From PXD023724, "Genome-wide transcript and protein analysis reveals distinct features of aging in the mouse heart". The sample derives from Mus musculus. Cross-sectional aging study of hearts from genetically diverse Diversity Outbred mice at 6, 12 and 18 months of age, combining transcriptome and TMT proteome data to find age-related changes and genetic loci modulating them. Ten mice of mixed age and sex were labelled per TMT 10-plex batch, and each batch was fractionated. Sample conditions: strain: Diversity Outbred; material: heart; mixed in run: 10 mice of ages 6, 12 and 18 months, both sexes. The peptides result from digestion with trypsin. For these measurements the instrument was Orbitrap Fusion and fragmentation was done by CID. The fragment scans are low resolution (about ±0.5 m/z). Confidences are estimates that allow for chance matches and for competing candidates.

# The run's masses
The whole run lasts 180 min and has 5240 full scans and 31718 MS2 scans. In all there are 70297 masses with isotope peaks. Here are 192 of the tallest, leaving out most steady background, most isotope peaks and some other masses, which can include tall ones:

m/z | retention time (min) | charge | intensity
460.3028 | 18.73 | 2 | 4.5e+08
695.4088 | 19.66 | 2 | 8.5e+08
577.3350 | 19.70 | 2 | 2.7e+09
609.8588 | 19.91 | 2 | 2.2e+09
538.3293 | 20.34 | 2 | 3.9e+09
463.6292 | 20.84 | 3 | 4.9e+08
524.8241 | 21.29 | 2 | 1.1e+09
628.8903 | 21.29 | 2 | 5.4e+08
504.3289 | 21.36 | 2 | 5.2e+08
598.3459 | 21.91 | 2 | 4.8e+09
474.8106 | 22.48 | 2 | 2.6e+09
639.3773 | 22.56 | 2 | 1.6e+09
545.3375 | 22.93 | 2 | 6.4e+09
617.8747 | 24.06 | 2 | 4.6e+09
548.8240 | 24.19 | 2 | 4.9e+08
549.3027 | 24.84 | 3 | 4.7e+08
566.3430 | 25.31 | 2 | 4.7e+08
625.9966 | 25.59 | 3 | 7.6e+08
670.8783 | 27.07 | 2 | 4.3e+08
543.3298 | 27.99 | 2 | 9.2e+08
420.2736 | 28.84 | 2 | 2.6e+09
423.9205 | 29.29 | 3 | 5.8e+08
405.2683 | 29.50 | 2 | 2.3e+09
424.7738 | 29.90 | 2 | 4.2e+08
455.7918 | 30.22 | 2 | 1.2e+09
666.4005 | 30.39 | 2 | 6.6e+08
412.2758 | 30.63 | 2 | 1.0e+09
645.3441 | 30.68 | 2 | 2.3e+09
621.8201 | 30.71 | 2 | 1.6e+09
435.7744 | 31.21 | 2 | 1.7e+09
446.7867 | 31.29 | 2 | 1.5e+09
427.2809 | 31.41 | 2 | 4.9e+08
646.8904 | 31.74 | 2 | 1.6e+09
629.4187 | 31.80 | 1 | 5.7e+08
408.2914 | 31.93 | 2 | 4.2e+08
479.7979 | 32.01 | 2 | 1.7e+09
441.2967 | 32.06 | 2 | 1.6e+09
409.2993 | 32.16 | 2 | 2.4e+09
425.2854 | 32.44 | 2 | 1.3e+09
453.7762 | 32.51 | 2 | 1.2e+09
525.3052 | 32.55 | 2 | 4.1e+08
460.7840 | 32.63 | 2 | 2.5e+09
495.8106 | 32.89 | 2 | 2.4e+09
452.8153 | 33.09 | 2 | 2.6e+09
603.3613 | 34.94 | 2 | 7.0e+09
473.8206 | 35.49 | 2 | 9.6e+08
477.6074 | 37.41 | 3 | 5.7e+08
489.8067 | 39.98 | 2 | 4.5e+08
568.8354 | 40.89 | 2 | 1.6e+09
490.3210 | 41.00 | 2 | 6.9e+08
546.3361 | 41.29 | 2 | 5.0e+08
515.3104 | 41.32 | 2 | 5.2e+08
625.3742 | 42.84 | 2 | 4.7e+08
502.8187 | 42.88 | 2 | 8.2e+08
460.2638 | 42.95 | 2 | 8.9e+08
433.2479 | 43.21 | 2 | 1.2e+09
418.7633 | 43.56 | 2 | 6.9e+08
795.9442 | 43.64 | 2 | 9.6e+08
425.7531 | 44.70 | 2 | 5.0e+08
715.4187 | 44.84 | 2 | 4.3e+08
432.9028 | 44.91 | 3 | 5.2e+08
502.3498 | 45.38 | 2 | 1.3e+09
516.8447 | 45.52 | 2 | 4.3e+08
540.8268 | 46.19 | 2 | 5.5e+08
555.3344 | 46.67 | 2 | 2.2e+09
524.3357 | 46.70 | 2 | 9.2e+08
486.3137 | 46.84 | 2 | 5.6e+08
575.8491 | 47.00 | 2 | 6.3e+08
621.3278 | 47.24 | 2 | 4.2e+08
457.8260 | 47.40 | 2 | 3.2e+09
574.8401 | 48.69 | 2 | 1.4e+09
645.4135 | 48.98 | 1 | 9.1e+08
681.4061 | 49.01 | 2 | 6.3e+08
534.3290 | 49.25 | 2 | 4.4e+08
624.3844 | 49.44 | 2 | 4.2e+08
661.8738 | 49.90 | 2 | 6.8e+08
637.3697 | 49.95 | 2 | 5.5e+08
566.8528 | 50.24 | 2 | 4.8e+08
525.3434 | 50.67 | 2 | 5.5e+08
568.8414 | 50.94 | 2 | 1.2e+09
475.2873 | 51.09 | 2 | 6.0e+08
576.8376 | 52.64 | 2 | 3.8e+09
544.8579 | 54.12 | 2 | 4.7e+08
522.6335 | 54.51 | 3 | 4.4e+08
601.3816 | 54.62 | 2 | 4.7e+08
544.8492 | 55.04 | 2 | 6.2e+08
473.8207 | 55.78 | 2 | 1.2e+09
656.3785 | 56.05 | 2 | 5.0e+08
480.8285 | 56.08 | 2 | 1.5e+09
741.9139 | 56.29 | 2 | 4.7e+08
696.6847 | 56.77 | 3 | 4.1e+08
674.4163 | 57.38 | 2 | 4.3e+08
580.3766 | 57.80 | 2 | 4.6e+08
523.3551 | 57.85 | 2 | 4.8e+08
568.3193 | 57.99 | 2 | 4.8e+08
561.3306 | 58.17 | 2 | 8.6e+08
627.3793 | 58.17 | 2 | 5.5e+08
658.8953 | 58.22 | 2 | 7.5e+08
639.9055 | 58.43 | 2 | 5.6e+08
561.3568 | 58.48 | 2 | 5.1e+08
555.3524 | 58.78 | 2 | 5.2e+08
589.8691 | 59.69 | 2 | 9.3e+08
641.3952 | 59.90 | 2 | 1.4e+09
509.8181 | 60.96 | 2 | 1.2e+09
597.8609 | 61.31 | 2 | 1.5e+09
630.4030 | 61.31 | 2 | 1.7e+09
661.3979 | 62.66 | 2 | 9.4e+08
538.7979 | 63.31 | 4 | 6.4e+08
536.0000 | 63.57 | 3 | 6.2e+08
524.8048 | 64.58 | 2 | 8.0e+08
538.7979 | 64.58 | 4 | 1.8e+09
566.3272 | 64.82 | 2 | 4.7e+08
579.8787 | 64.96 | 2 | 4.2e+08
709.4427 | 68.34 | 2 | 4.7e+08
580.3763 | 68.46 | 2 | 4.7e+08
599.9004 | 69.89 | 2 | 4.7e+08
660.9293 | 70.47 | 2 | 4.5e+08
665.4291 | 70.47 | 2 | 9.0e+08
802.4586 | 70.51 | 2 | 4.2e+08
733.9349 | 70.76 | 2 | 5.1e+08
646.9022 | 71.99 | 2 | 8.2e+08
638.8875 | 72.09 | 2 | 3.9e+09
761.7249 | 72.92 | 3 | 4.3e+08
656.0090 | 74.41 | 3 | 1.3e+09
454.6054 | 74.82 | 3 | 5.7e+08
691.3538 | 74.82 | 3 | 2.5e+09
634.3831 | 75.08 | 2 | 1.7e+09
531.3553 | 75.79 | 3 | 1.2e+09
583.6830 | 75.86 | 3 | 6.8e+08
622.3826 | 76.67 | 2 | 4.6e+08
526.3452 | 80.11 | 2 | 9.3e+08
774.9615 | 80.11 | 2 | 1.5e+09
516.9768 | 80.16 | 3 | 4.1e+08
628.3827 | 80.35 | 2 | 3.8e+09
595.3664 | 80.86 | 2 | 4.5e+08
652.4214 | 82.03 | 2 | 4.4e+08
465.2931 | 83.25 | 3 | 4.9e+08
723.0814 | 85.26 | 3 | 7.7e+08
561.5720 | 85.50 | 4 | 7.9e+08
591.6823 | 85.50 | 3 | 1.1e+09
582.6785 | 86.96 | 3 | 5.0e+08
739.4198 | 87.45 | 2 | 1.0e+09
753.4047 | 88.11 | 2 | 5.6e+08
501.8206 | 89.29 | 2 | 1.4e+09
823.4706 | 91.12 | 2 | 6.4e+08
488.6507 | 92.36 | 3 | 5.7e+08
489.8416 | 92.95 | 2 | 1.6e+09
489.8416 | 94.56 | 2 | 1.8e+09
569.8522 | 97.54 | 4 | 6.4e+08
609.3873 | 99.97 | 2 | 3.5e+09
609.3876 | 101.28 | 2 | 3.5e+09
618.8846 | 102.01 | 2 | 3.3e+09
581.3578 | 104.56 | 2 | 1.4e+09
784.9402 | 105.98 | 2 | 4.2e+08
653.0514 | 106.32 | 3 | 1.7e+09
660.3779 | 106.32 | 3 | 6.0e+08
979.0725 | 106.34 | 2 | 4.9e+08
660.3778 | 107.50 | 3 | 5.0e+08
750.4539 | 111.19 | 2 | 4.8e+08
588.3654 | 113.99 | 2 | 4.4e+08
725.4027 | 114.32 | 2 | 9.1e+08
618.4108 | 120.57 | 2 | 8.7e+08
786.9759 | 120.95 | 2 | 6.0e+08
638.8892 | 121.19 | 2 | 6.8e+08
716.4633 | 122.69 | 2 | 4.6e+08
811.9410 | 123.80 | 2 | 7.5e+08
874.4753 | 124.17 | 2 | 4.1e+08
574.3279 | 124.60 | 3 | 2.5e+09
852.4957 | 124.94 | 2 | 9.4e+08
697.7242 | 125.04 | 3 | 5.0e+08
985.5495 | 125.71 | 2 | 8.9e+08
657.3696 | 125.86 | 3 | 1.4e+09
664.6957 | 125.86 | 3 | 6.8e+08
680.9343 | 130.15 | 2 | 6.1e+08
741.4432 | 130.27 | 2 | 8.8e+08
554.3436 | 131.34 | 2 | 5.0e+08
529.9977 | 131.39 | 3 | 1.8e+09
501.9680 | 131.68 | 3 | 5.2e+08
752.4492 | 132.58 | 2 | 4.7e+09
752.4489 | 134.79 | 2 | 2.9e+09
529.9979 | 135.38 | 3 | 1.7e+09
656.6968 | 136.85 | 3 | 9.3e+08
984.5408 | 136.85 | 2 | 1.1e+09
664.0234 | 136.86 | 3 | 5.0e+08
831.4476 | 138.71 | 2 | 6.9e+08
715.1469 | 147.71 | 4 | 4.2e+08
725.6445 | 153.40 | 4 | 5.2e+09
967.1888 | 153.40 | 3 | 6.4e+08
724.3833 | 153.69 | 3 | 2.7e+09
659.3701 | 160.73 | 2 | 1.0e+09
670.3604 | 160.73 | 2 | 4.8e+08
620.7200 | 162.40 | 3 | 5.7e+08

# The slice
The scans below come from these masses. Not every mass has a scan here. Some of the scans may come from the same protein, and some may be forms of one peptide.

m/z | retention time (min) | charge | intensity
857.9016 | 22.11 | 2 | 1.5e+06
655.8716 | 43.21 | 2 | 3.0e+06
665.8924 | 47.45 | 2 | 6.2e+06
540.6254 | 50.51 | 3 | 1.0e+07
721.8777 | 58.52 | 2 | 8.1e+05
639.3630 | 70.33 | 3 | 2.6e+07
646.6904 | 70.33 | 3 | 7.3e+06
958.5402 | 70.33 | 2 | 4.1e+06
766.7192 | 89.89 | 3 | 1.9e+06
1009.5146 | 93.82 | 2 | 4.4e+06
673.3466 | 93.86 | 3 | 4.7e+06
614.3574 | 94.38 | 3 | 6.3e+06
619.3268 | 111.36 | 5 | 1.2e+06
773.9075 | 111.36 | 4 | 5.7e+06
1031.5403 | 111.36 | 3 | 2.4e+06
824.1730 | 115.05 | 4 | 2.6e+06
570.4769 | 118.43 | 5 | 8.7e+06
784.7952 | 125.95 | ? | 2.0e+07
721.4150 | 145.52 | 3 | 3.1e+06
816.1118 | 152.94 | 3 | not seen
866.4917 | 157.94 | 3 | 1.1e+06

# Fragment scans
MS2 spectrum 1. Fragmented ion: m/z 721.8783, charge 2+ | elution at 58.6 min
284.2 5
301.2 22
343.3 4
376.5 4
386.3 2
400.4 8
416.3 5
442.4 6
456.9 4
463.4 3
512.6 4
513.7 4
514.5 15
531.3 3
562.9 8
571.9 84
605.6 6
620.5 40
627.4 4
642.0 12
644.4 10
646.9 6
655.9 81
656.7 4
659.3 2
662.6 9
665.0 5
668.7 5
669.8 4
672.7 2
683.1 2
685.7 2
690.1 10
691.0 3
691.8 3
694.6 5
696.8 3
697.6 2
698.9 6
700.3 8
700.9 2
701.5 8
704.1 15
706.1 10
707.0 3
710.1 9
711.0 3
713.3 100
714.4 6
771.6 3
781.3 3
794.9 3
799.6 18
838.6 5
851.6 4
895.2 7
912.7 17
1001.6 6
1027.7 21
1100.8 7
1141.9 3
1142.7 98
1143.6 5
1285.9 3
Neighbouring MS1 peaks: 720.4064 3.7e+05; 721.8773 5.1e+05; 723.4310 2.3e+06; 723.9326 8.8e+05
Peak annotations:
301.2: y3
416.3: y4
531.3: y5
644.4: y6
838.6: y8
1001.6: y9
1100.8: y10
343.3: b1
442.4: b2
605.6: b3
662.6: b4
799.6: b5
912.7: b6
1027.7: b7
1142.7: b8
571.9: b8 2+
620.5: b9 2+
655.9: b10 2+
284.2: y3-NH3
627.4: y6-NH3
771.6: a5
514.5: b7 2+ or y5-NH3
713.3: prec-H2O 2+
1143.6: b8 isotope
First choice: (+229.16)-IVYGHLDDPAN
How sure: 99%

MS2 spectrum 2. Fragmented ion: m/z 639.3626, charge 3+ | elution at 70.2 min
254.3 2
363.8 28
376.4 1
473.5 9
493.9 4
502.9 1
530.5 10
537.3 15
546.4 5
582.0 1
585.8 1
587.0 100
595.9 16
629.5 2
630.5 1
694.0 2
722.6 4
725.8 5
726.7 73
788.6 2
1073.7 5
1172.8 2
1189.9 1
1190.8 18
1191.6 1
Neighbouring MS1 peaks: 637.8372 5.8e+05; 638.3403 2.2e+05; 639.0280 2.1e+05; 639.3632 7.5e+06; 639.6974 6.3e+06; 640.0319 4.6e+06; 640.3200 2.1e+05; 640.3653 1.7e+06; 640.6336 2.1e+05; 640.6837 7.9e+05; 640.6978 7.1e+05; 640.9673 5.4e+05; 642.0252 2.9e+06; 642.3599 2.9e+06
Peak annotations:
376.4: y1
473.5: y2
530.5: y3
726.7: y5
363.8: y5 2+
788.6: b6
546.4: b9 2+
1190.8: b10
595.9: b10 2+
694.0: b12 2+
722.6: b13 2+
493.9: b8-H2O 2+
1073.7: b9-H2O
537.3: b9-H2O 2+
1172.8: b10-H2O
587.0: b10-H2O 2+
1191.6: b10 isotope
First choice: (+229.16)-SAAESISESVPVGPK(+229.16)
How sure: 90%

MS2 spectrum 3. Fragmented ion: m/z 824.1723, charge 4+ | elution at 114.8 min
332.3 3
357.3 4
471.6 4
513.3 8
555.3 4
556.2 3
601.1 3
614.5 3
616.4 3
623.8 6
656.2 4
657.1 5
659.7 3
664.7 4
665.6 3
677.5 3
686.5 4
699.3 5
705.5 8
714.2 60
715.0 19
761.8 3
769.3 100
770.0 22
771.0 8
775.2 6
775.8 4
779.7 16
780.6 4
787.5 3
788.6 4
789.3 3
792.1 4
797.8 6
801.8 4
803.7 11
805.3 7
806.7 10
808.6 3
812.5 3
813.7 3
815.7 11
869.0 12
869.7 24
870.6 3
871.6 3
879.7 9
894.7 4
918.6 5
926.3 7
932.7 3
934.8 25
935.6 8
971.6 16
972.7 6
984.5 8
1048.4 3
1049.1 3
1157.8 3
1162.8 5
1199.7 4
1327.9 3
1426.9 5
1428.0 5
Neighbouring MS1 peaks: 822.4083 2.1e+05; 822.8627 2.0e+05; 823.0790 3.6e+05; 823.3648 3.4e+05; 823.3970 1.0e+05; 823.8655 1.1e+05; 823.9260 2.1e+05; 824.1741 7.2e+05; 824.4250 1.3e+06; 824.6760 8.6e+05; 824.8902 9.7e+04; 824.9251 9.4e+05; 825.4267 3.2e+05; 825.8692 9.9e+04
Peak annotations:
513.3: y2
869.0: y14 2+
934.8: y15 2+
614.5: b4
1199.7: b9
714.2: b11 2+
779.7: b12 2+
879.7: b14 2+
769.3: y12 2+ or y19-H2O 3+
971.6: b16 2+ or b7
First choice: (+229.16)-EAALNN(+0.98)QPMQVMAEPSNEPAPALFHK(+229.16)
How sure: 40%
Alternatives: (+229.16)-EAALN(+0.98)NQPMQVMAEPSNEPAPALFHK(+229.16) (prob. 35%); (+229.16)-EAALNNQ(+0.98)PMQVMAEPSNEPAPALFHK(+229.16) (prob. 10%)

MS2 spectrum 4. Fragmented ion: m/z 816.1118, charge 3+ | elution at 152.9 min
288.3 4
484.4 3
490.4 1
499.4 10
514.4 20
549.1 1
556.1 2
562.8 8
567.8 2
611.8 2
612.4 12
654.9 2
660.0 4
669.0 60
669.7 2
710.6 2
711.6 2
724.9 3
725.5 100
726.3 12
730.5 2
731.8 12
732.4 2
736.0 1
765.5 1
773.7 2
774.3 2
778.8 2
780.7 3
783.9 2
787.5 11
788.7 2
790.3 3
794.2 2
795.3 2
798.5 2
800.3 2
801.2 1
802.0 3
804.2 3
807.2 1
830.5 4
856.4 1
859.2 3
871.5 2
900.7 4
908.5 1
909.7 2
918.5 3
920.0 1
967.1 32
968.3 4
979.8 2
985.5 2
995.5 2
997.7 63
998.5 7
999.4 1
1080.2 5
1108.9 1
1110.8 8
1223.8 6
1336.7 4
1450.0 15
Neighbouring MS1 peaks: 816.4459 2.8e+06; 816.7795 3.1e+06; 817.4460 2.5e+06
Peak annotations:
288.3: y2
514.4: y4
730.5: y6
787.5: y7
997.7: y9
1110.8: y10
556.1: y10 2+
562.8: b7 2+
1336.7: b9
669.0: b9 2+
1450.0: b10
725.5: b10 2+
830.5: b12 2+
859.2: b13 2+
967.1: b15 2+
1080.2: b17 2+
660.0: b9-H2O 2+
499.4: y9 2+ or b2-H2O
788.7: y7 isotope
998.5: y9 isotope
First choice: (+229.16)-MRDSYIEVLLPLGTDPELR
How sure: 99%

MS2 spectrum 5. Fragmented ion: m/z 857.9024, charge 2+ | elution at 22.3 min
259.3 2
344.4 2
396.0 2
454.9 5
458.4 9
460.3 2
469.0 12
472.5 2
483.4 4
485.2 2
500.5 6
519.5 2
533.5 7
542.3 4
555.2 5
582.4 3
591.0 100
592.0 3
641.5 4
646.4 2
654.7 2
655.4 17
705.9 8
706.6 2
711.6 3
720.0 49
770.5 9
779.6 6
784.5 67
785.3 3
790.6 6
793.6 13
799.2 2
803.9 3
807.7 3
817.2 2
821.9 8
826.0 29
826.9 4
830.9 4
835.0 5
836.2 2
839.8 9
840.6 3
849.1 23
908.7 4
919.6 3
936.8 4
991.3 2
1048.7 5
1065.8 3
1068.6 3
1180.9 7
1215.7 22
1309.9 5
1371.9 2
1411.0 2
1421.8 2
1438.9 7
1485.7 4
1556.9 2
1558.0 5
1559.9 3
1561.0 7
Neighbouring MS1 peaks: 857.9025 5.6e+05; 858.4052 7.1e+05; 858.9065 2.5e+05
Peak annotations:
1215.7: y10
1371.9: y11
344.4: b1
500.5: b2
807.7: b5
936.8: b6
469.0: b6 2+
1065.8: b7
1180.9: b8
591.0: b8 2+
1309.9: b9
655.4: b9 2+
1438.9: b10
720.0: b10 2+
784.5: b11 2+
259.3: y2-H2O
483.4: b2-NH3
790.6: b5-NH3
1048.7: b7-NH3
1421.8: b10-NH3
472.5: a2
1411.0: a10
849.1: prec-H2O 2+
First choice: (+229.16)-NRPPLEEDEEEE
How sure: 99%

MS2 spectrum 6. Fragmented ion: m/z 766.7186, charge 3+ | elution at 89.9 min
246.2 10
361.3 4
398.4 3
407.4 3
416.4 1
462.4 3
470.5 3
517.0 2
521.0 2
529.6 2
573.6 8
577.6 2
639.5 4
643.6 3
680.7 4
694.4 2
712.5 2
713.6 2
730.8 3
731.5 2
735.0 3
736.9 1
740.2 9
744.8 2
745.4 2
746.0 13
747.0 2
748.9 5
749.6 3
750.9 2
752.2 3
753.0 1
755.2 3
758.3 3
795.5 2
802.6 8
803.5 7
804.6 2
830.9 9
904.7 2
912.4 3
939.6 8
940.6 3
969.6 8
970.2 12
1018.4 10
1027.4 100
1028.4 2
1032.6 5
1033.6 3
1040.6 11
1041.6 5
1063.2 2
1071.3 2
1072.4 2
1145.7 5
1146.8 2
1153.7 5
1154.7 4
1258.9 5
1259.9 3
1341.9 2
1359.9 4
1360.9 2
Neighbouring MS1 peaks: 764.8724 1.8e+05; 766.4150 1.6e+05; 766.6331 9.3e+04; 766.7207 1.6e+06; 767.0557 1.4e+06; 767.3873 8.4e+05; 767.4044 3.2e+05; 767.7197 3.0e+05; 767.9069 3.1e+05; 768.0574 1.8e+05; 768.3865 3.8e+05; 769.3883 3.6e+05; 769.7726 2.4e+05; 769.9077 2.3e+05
Peak annotations:
246.2: y2
361.3: y3
639.5: y5
802.6: y6
939.6: y7
470.5: y7 2+
1040.6: y8
521.0: y8 2+
1153.7: y9
577.6: y9 2+
416.4: b2
529.6: b3
643.6: b5
904.7: b7
1032.6: b8
1145.7: b9
573.6: b9 2+
1258.9: b10
1359.9: b11
680.7: b11 2+
830.9: b13 2+
969.6: b15 2+
1027.4: b16 2+
398.4: b2-H2O
1018.4: b16-H2O 2+
740.2: b12-H2O 2+ or y12-NH3 2+
940.6: y7 isotope
1033.6: b8 isotope
1041.6: y8 isotope
1146.8: b9 isotope
1154.7: y9 isotope
1259.9: b10 isotope
1360.9: b11 isotope
First choice: (+229.16)-SVIGGC(+57.02)TQLLTHYYDDAR
How sure: 99%

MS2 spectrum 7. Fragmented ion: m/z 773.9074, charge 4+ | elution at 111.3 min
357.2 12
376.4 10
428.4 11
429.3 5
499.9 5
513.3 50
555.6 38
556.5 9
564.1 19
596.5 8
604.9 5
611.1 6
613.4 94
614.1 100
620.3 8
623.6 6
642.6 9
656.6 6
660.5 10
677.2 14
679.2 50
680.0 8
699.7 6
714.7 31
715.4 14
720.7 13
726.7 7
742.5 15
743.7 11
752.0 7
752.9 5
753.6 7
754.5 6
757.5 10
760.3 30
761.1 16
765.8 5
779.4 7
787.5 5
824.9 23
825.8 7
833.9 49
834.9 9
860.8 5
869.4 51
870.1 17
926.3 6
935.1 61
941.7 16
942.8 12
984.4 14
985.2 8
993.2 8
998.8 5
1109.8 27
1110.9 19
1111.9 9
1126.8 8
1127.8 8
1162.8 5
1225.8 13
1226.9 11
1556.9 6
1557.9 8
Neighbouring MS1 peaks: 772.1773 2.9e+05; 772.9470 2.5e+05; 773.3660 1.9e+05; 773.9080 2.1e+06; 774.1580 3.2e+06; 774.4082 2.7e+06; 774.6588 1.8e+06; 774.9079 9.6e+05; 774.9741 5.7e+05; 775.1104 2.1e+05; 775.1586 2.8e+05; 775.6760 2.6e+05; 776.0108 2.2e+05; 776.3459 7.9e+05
Peak annotations:
376.4: y1
513.3: y2
660.5: y3
941.7: y6
1109.8: y8
555.6: y8 2+
620.3: y9 2+
677.2: y10 2+
720.7: y11 2+
833.9: y13 2+
869.4: y14 2+
623.6: y15 3+
984.4: y16 2+
656.6: y16 3+
998.8: b7
1126.8: b8
564.1: b8 2+
1225.8: b9
613.4: b9 2+
679.2: b10 2+
714.7: b11 2+
1556.9: b12
760.3: y12-H2O 2+
753.6: b5-NH3
742.5: a5
642.6: b4 or y3-H2O
942.8: y6 isotope
1110.9: y8 isotope
1226.9: b9 isotope
First choice: (+229.16)-ALNNQPMQVMAEPSNEPAPALFHK(+229.16)
How sure: 99%

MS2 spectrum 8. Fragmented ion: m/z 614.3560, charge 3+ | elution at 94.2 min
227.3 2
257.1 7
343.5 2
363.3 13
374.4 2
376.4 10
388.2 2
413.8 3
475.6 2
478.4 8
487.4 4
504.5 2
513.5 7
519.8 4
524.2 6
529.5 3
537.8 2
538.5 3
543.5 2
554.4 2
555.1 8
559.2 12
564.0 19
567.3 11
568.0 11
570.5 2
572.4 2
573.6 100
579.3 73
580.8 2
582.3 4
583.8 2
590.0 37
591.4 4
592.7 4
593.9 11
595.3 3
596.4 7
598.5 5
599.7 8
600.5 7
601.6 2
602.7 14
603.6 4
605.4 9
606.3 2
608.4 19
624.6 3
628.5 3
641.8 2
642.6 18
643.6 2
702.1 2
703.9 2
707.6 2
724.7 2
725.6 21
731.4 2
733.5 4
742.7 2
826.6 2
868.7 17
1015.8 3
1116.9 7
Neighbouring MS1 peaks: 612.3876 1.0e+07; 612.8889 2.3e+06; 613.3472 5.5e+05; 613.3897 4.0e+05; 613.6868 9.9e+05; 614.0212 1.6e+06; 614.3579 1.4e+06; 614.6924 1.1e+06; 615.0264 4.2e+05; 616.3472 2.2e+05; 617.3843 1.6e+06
Peak annotations:
376.4: y1
513.5: y2
628.5: y3
725.6: y4
363.3: y4 2+
413.8: y5 2+
487.4: y6 2+
343.5: b1
543.5: b3
642.6: b4
868.7: b6
1015.8: b7
1116.9: b8
559.2: b8 2+
733.5: b11 2+
624.6: b4-H2O
598.5: b9-H2O 2+
608.4: prec-H2O 3+
643.6: b4 isotope
First choice: (+229.16)-IVTVPEFTPDHK(+229.16)
How sure: 99%

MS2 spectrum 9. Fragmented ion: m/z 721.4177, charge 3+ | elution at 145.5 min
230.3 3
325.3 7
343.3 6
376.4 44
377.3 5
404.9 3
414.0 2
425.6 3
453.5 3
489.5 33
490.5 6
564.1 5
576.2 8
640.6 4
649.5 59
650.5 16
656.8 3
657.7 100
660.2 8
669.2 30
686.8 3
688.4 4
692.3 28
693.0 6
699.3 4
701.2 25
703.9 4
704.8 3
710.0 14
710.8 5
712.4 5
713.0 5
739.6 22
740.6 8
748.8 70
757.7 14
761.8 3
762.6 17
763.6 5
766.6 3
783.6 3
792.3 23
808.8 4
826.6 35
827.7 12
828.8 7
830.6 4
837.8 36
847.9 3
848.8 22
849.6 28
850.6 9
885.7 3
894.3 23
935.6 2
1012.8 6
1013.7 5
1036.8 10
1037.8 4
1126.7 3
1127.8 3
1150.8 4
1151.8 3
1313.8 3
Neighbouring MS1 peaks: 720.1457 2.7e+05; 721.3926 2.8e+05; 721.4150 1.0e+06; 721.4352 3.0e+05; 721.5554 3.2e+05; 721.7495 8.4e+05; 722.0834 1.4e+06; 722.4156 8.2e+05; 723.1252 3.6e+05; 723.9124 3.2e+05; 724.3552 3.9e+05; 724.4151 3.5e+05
Peak annotations:
376.4: y1
489.5: y2
649.5: y3
325.3: y3 2+
762.6: y4
849.6: y5
425.6: y5 2+
1012.8: y6
1126.7: y7
564.1: y7 2+
669.2: y9 2+
343.3: b1
640.6: b4
739.6: b5
1036.8: b8
1150.8: b9
576.2: b9 2+
1313.8: b10
657.7: b10 2+
701.2: b11 2+
757.7: b12 2+
837.8: b13 2+
894.3: b14 2+
660.2: y9-H2O 2+
453.5: b7-H2O 2+
692.3: b11-H2O 2+
748.8: b12-H2O 2+
826.6: b6 or y12 2+
377.3: y1 isotope
490.5: y2 isotope
650.5: y3 isotope
740.6: b5 isotope
763.6: y4 isotope
850.6: y5 isotope
1013.7: y6 isotope
1037.8: b8 isotope
1151.8: b9 isotope
First choice: (+229.16)-LPAEVSPINYSLC(+57.02)LK(+229.16)
How sure: 99%

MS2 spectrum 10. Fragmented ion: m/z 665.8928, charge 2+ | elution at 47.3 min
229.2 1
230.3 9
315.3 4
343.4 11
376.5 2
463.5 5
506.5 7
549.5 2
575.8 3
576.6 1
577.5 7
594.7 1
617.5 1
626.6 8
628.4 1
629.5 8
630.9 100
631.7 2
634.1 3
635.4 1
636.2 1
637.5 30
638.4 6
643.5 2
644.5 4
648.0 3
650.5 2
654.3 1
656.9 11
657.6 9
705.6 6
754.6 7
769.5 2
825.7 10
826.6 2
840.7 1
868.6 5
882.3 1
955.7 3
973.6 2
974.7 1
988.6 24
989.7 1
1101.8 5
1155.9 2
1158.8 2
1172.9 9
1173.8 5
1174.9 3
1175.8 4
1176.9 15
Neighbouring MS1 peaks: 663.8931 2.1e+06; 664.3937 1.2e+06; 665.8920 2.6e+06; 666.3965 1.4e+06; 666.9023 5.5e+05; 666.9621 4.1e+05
Peak annotations:
376.5: y1
463.5: y2
626.6: y3
754.6: y4
825.7: y5
988.6: y6
343.4: b1
506.5: b2
577.5: b3
705.6: b4
868.6: b5
955.7: b6
315.3: a1
656.9: prec-H2O 2+
826.6: y5 isotope
989.7: y6 isotope
First choice: (+229.16)-IYAQYSK(+229.16)
How sure: 99%

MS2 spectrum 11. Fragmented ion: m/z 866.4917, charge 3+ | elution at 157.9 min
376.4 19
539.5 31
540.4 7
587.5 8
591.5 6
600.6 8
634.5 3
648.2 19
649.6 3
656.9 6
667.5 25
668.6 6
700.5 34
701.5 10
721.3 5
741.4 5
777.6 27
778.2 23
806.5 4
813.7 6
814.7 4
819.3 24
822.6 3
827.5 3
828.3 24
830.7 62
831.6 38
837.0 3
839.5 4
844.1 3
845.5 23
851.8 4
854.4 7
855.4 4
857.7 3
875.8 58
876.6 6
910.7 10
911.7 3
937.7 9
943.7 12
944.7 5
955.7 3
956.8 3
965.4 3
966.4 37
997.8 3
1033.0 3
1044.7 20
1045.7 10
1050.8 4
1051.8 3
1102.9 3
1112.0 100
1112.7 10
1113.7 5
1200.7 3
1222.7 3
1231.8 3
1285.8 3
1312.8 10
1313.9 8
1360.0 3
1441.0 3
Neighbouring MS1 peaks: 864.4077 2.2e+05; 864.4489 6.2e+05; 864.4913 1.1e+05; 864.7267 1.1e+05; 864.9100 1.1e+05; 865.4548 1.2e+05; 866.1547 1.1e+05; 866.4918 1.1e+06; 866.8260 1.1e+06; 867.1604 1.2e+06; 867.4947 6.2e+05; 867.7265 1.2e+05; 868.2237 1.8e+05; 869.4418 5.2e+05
Peak annotations:
376.4: y1
539.5: y2
667.5: y3
830.7: y4
943.7: y5
1044.7: y6
1285.8: y8
587.5: b4
700.5: b5
910.7: b7
997.8: b8
1112.7: b9
600.6: b10 2+
1312.8: b11
656.9: b11 2+
1441.0: b12
777.6: b13 2+
828.3: b14 2+
966.4: b16 2+
1112.0: b18 2+
649.6: y3-H2O
591.5: b10-H2O 2+
648.2: b11-H2O 2+
819.3: b14-H2O 2+
875.8: b15-H2O 2+
540.4: y2 isotope
668.6: y3 isotope
701.5: b5 isotope
831.6: y4 isotope
911.7: b7 isotope
944.7: y5 isotope
1045.7: y6 isotope
1113.7: b9 isotope
1313.9: b11 isotope
First choice: (+229.16)-SAAQLPLSN(+0.98)SLQLTLYQYK(+229.16)
How sure: 95%

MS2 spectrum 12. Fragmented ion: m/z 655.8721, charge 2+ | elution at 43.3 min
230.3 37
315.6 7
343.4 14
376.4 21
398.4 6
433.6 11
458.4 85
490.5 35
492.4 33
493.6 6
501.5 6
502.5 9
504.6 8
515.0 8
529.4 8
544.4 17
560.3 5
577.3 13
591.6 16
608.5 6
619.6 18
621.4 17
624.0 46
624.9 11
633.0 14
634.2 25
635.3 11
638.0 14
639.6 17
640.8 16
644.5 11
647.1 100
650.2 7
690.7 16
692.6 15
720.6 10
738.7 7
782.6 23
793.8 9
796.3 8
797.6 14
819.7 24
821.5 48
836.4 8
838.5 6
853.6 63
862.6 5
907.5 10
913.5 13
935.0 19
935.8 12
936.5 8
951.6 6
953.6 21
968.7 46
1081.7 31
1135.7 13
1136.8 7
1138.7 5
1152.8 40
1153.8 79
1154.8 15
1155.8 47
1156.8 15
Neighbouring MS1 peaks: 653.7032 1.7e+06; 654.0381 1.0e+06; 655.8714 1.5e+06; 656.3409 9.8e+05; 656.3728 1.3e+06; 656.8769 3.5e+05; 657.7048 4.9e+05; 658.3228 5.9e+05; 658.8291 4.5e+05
Peak annotations:
376.4: y1
490.5: y2
619.6: y3
782.6: y4
853.6: y5
968.7: y6
343.4: b1
458.4: b2
529.4: b3
692.6: b4
821.5: b5
935.8: b6
951.6: y6-NH3
315.6: a1
501.5: a3
647.1: prec-H2O 2+
First choice: (+229.16)-LDAYENK(+229.16)
How sure: 99%

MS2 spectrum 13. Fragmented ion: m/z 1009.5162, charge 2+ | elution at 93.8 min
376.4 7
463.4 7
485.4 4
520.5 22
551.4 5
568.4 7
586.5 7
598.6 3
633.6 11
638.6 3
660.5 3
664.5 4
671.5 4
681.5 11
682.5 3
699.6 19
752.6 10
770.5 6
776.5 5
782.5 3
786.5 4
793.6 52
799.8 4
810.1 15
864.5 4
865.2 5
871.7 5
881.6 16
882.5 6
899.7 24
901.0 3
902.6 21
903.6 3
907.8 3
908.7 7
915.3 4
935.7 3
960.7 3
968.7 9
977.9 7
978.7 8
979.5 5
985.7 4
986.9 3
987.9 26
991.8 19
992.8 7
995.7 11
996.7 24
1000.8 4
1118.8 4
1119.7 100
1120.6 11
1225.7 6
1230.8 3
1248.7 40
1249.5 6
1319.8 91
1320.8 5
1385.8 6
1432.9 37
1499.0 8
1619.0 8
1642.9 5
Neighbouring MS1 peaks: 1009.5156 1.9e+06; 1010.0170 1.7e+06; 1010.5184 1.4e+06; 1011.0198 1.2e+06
Peak annotations:
376.4: y1
463.4: y2
520.5: y3
633.6: y4
793.6: y5
908.7: y6
1119.7: y8
1248.7: y9
1319.8: y10
660.5: y10 2+
1432.9: y11
1619.0: y12
810.1: y12 2+
902.6: y14 2+
586.5: b5
699.6: b6
770.5: b7
899.7: b8
1225.7: b11
1385.8: b12
1499.0: b13
1642.9: b15
776.5: y5-NH3
1230.8: y9-H2O
568.4: b5-H2O
681.5: b6-H2O
752.6: b7-H2O
881.6: b8-H2O
995.7: b9-H2O
996.7: b9-NH3
671.5: a6
985.7: a9
1000.8: prec-H2O 2+
1120.6: y8 isotope
1320.8: y10 isotope
First choice: TLGQWIAENPDC(+57.02)LGSK(+229.16)
How sure: 99%

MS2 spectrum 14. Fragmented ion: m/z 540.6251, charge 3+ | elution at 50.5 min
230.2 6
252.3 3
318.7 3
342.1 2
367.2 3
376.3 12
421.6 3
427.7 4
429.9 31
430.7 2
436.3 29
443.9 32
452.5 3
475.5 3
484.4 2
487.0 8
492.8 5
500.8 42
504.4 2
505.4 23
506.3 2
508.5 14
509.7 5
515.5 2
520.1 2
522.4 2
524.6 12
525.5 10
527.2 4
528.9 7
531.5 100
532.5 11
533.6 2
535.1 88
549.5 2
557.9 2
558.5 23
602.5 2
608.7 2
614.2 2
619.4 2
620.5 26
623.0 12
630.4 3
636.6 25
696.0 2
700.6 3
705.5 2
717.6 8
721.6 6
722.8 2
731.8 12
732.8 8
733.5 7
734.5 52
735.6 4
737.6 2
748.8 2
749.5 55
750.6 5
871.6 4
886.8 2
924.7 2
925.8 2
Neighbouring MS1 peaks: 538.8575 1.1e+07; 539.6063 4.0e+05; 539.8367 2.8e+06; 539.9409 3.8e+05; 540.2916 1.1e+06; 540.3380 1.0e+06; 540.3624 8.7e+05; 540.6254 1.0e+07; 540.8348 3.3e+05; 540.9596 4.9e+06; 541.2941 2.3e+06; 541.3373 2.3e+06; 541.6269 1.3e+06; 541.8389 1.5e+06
Peak annotations:
376.3: y1
505.4: y2
620.5: y3
734.5: y4
871.6: y5
436.3: y5 2+
630.4: y8 2+
508.5: b2
636.6: b3
749.5: b4
443.9: b5 2+
500.8: b6 2+
558.5: b7 2+
623.0: b8 2+
506.3: y2 isotope
735.6: y4 isotope
750.6: b4 isotope
First choice: (+229.16)-MFQLHNDEK(+229.16)
How sure: 99%

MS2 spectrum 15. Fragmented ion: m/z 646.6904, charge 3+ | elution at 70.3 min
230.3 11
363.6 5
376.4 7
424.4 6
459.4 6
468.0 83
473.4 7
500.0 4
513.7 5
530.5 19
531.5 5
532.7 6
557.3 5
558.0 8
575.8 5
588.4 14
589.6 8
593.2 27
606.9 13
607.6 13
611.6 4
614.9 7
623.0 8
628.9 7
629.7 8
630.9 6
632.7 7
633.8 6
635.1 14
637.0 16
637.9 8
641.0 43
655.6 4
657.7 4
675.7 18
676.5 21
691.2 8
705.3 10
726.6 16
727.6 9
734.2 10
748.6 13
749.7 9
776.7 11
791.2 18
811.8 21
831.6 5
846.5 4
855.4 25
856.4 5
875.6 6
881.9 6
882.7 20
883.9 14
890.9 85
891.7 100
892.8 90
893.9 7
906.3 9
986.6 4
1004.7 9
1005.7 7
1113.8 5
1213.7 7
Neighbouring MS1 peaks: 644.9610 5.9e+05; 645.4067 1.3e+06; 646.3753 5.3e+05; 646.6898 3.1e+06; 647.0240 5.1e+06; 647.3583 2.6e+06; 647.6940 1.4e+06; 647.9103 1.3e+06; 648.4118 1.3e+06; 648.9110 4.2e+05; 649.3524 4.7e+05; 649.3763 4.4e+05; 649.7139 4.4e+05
Peak annotations: -
First choice: no peptide assigned

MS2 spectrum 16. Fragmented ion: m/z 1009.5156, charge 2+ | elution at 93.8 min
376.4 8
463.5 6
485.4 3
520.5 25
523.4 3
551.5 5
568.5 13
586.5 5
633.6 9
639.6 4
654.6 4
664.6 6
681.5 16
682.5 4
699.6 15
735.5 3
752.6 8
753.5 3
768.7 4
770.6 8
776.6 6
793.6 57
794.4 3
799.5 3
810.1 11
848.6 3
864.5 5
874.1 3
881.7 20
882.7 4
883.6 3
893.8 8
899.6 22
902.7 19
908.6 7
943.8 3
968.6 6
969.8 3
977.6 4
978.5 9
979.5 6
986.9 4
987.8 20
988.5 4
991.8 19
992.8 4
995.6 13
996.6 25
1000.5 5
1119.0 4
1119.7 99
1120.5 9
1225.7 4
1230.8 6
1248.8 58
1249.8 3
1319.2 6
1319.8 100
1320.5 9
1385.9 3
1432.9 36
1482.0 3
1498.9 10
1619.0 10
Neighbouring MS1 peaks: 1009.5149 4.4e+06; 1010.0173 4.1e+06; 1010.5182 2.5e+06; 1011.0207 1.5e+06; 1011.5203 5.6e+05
The same precursor as scan 13 and at about the same time. The peaks in common include that scan's y6, y8, y9, y10, y11, y12, y12 2+ and y14 2+.
Peak annotations:
376.4: y1
463.5: y2
520.5: y3
633.6: y4
793.6: y5
908.6: y6
1119.7: y8
1248.8: y9
1319.8: y10
1432.9: y11
1619.0: y12
810.1: y12 2+
874.1: y13 2+
902.7: y14 2+
586.5: b5
699.6: b6
770.6: b7
899.6: b8
1225.7: b11
1385.9: b12
1498.9: b13
776.6: y5-NH3
1230.8: y9-H2O
568.5: b5-H2O
681.5: b6-H2O
752.6: b7-H2O
881.7: b8-H2O
995.6: b9-H2O
996.6: b9-NH3
794.4: y5 isotope
1249.8: y9 isotope
First choice: TLGQWIAENPDC(+57.02)LGSK(+229.16)
How sure: 99%

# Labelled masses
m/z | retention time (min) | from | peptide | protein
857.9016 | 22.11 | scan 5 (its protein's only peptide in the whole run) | (+229.16)-NRPPLEEDEEEE | Itga2b (rests on one peptide)
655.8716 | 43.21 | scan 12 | (+229.16)-LDAYENK(+229.16) | Wars1
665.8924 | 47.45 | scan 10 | (+229.16)-IYAQYSK(+229.16) | Ttn
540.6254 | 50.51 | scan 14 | (+229.16)-MFQLHNDEK(+229.16) | Acot9
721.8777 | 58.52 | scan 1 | (+229.16)-IVYGHLDDPAN | Aco2
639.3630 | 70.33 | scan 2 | (+229.16)-SAAESISESVPVGPK(+229.16) | Usp5
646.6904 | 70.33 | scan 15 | unknown | -
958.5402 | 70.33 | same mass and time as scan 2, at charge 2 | (+229.16)-SAAESISESVPVGPK(+229.16) | Usp5
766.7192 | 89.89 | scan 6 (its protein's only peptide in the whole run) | (+229.16)-SVIGGC(+57.02)TQLLTHYYDDAR | Acsl6 (rests on one peptide)
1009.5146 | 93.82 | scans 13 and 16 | TLGQWIAENPDC(+57.02)LGSK(+229.16) | Mpi
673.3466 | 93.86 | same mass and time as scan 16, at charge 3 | TLGQWIAENPDC(+57.02)LGSK(+229.16) | Mpi
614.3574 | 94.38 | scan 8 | (+229.16)-IVTVPEFTPDHK(+229.16) | Ttn (or a close relative)
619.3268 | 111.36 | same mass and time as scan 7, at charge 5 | (+229.16)-ALNNQPMQVMAEPSNEPAPALFHK(+229.16) | Smyd1
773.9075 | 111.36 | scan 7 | (+229.16)-ALNNQPMQVMAEPSNEPAPALFHK(+229.16) | Smyd1
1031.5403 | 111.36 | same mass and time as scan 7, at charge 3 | (+229.16)-ALNNQPMQVMAEPSNEPAPALFHK(+229.16) | Smyd1
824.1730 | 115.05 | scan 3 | (+229.16)-EAALNN(+0.98)QPMQVMAEPSNEPAPALFHK(+229.16) (site uncertain) | Smyd1
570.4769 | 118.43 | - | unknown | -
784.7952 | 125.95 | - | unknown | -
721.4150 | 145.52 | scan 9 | (+229.16)-LPAEVSPINYSLC(+57.02)LK(+229.16) | Npepps
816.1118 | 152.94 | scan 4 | (+229.16)-MRDSYIEVLLPLGTDPELR | Acot9
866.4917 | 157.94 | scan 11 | (+229.16)-SAAQLPLSN(+0.98)SLQLTLYQYK(+229.16) | Ptges2

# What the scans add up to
- Scans 3 and 7: 2 peptides of Histone-lysine N-methyltransferase Smyd1 (Smyd1, P97443). These scans cover residues 463-488 of its 490 residues.
- Scans 4 and 14: 2 peptides of Acyl-coenzyme A thioesterase 9, mitochondrial (Acot9, Q9R0X4). These scans cover residues 82-100 and 184-192 of its 439 residues.
- Scans 8 and 10: 2 peptides of Isoform 3 of Titin (Ttn, A2ASS6-3). These scans cover residues 4221-4227 and 5234-5245 of its 5508 residues. 1 of the peptides could also come from a close relative.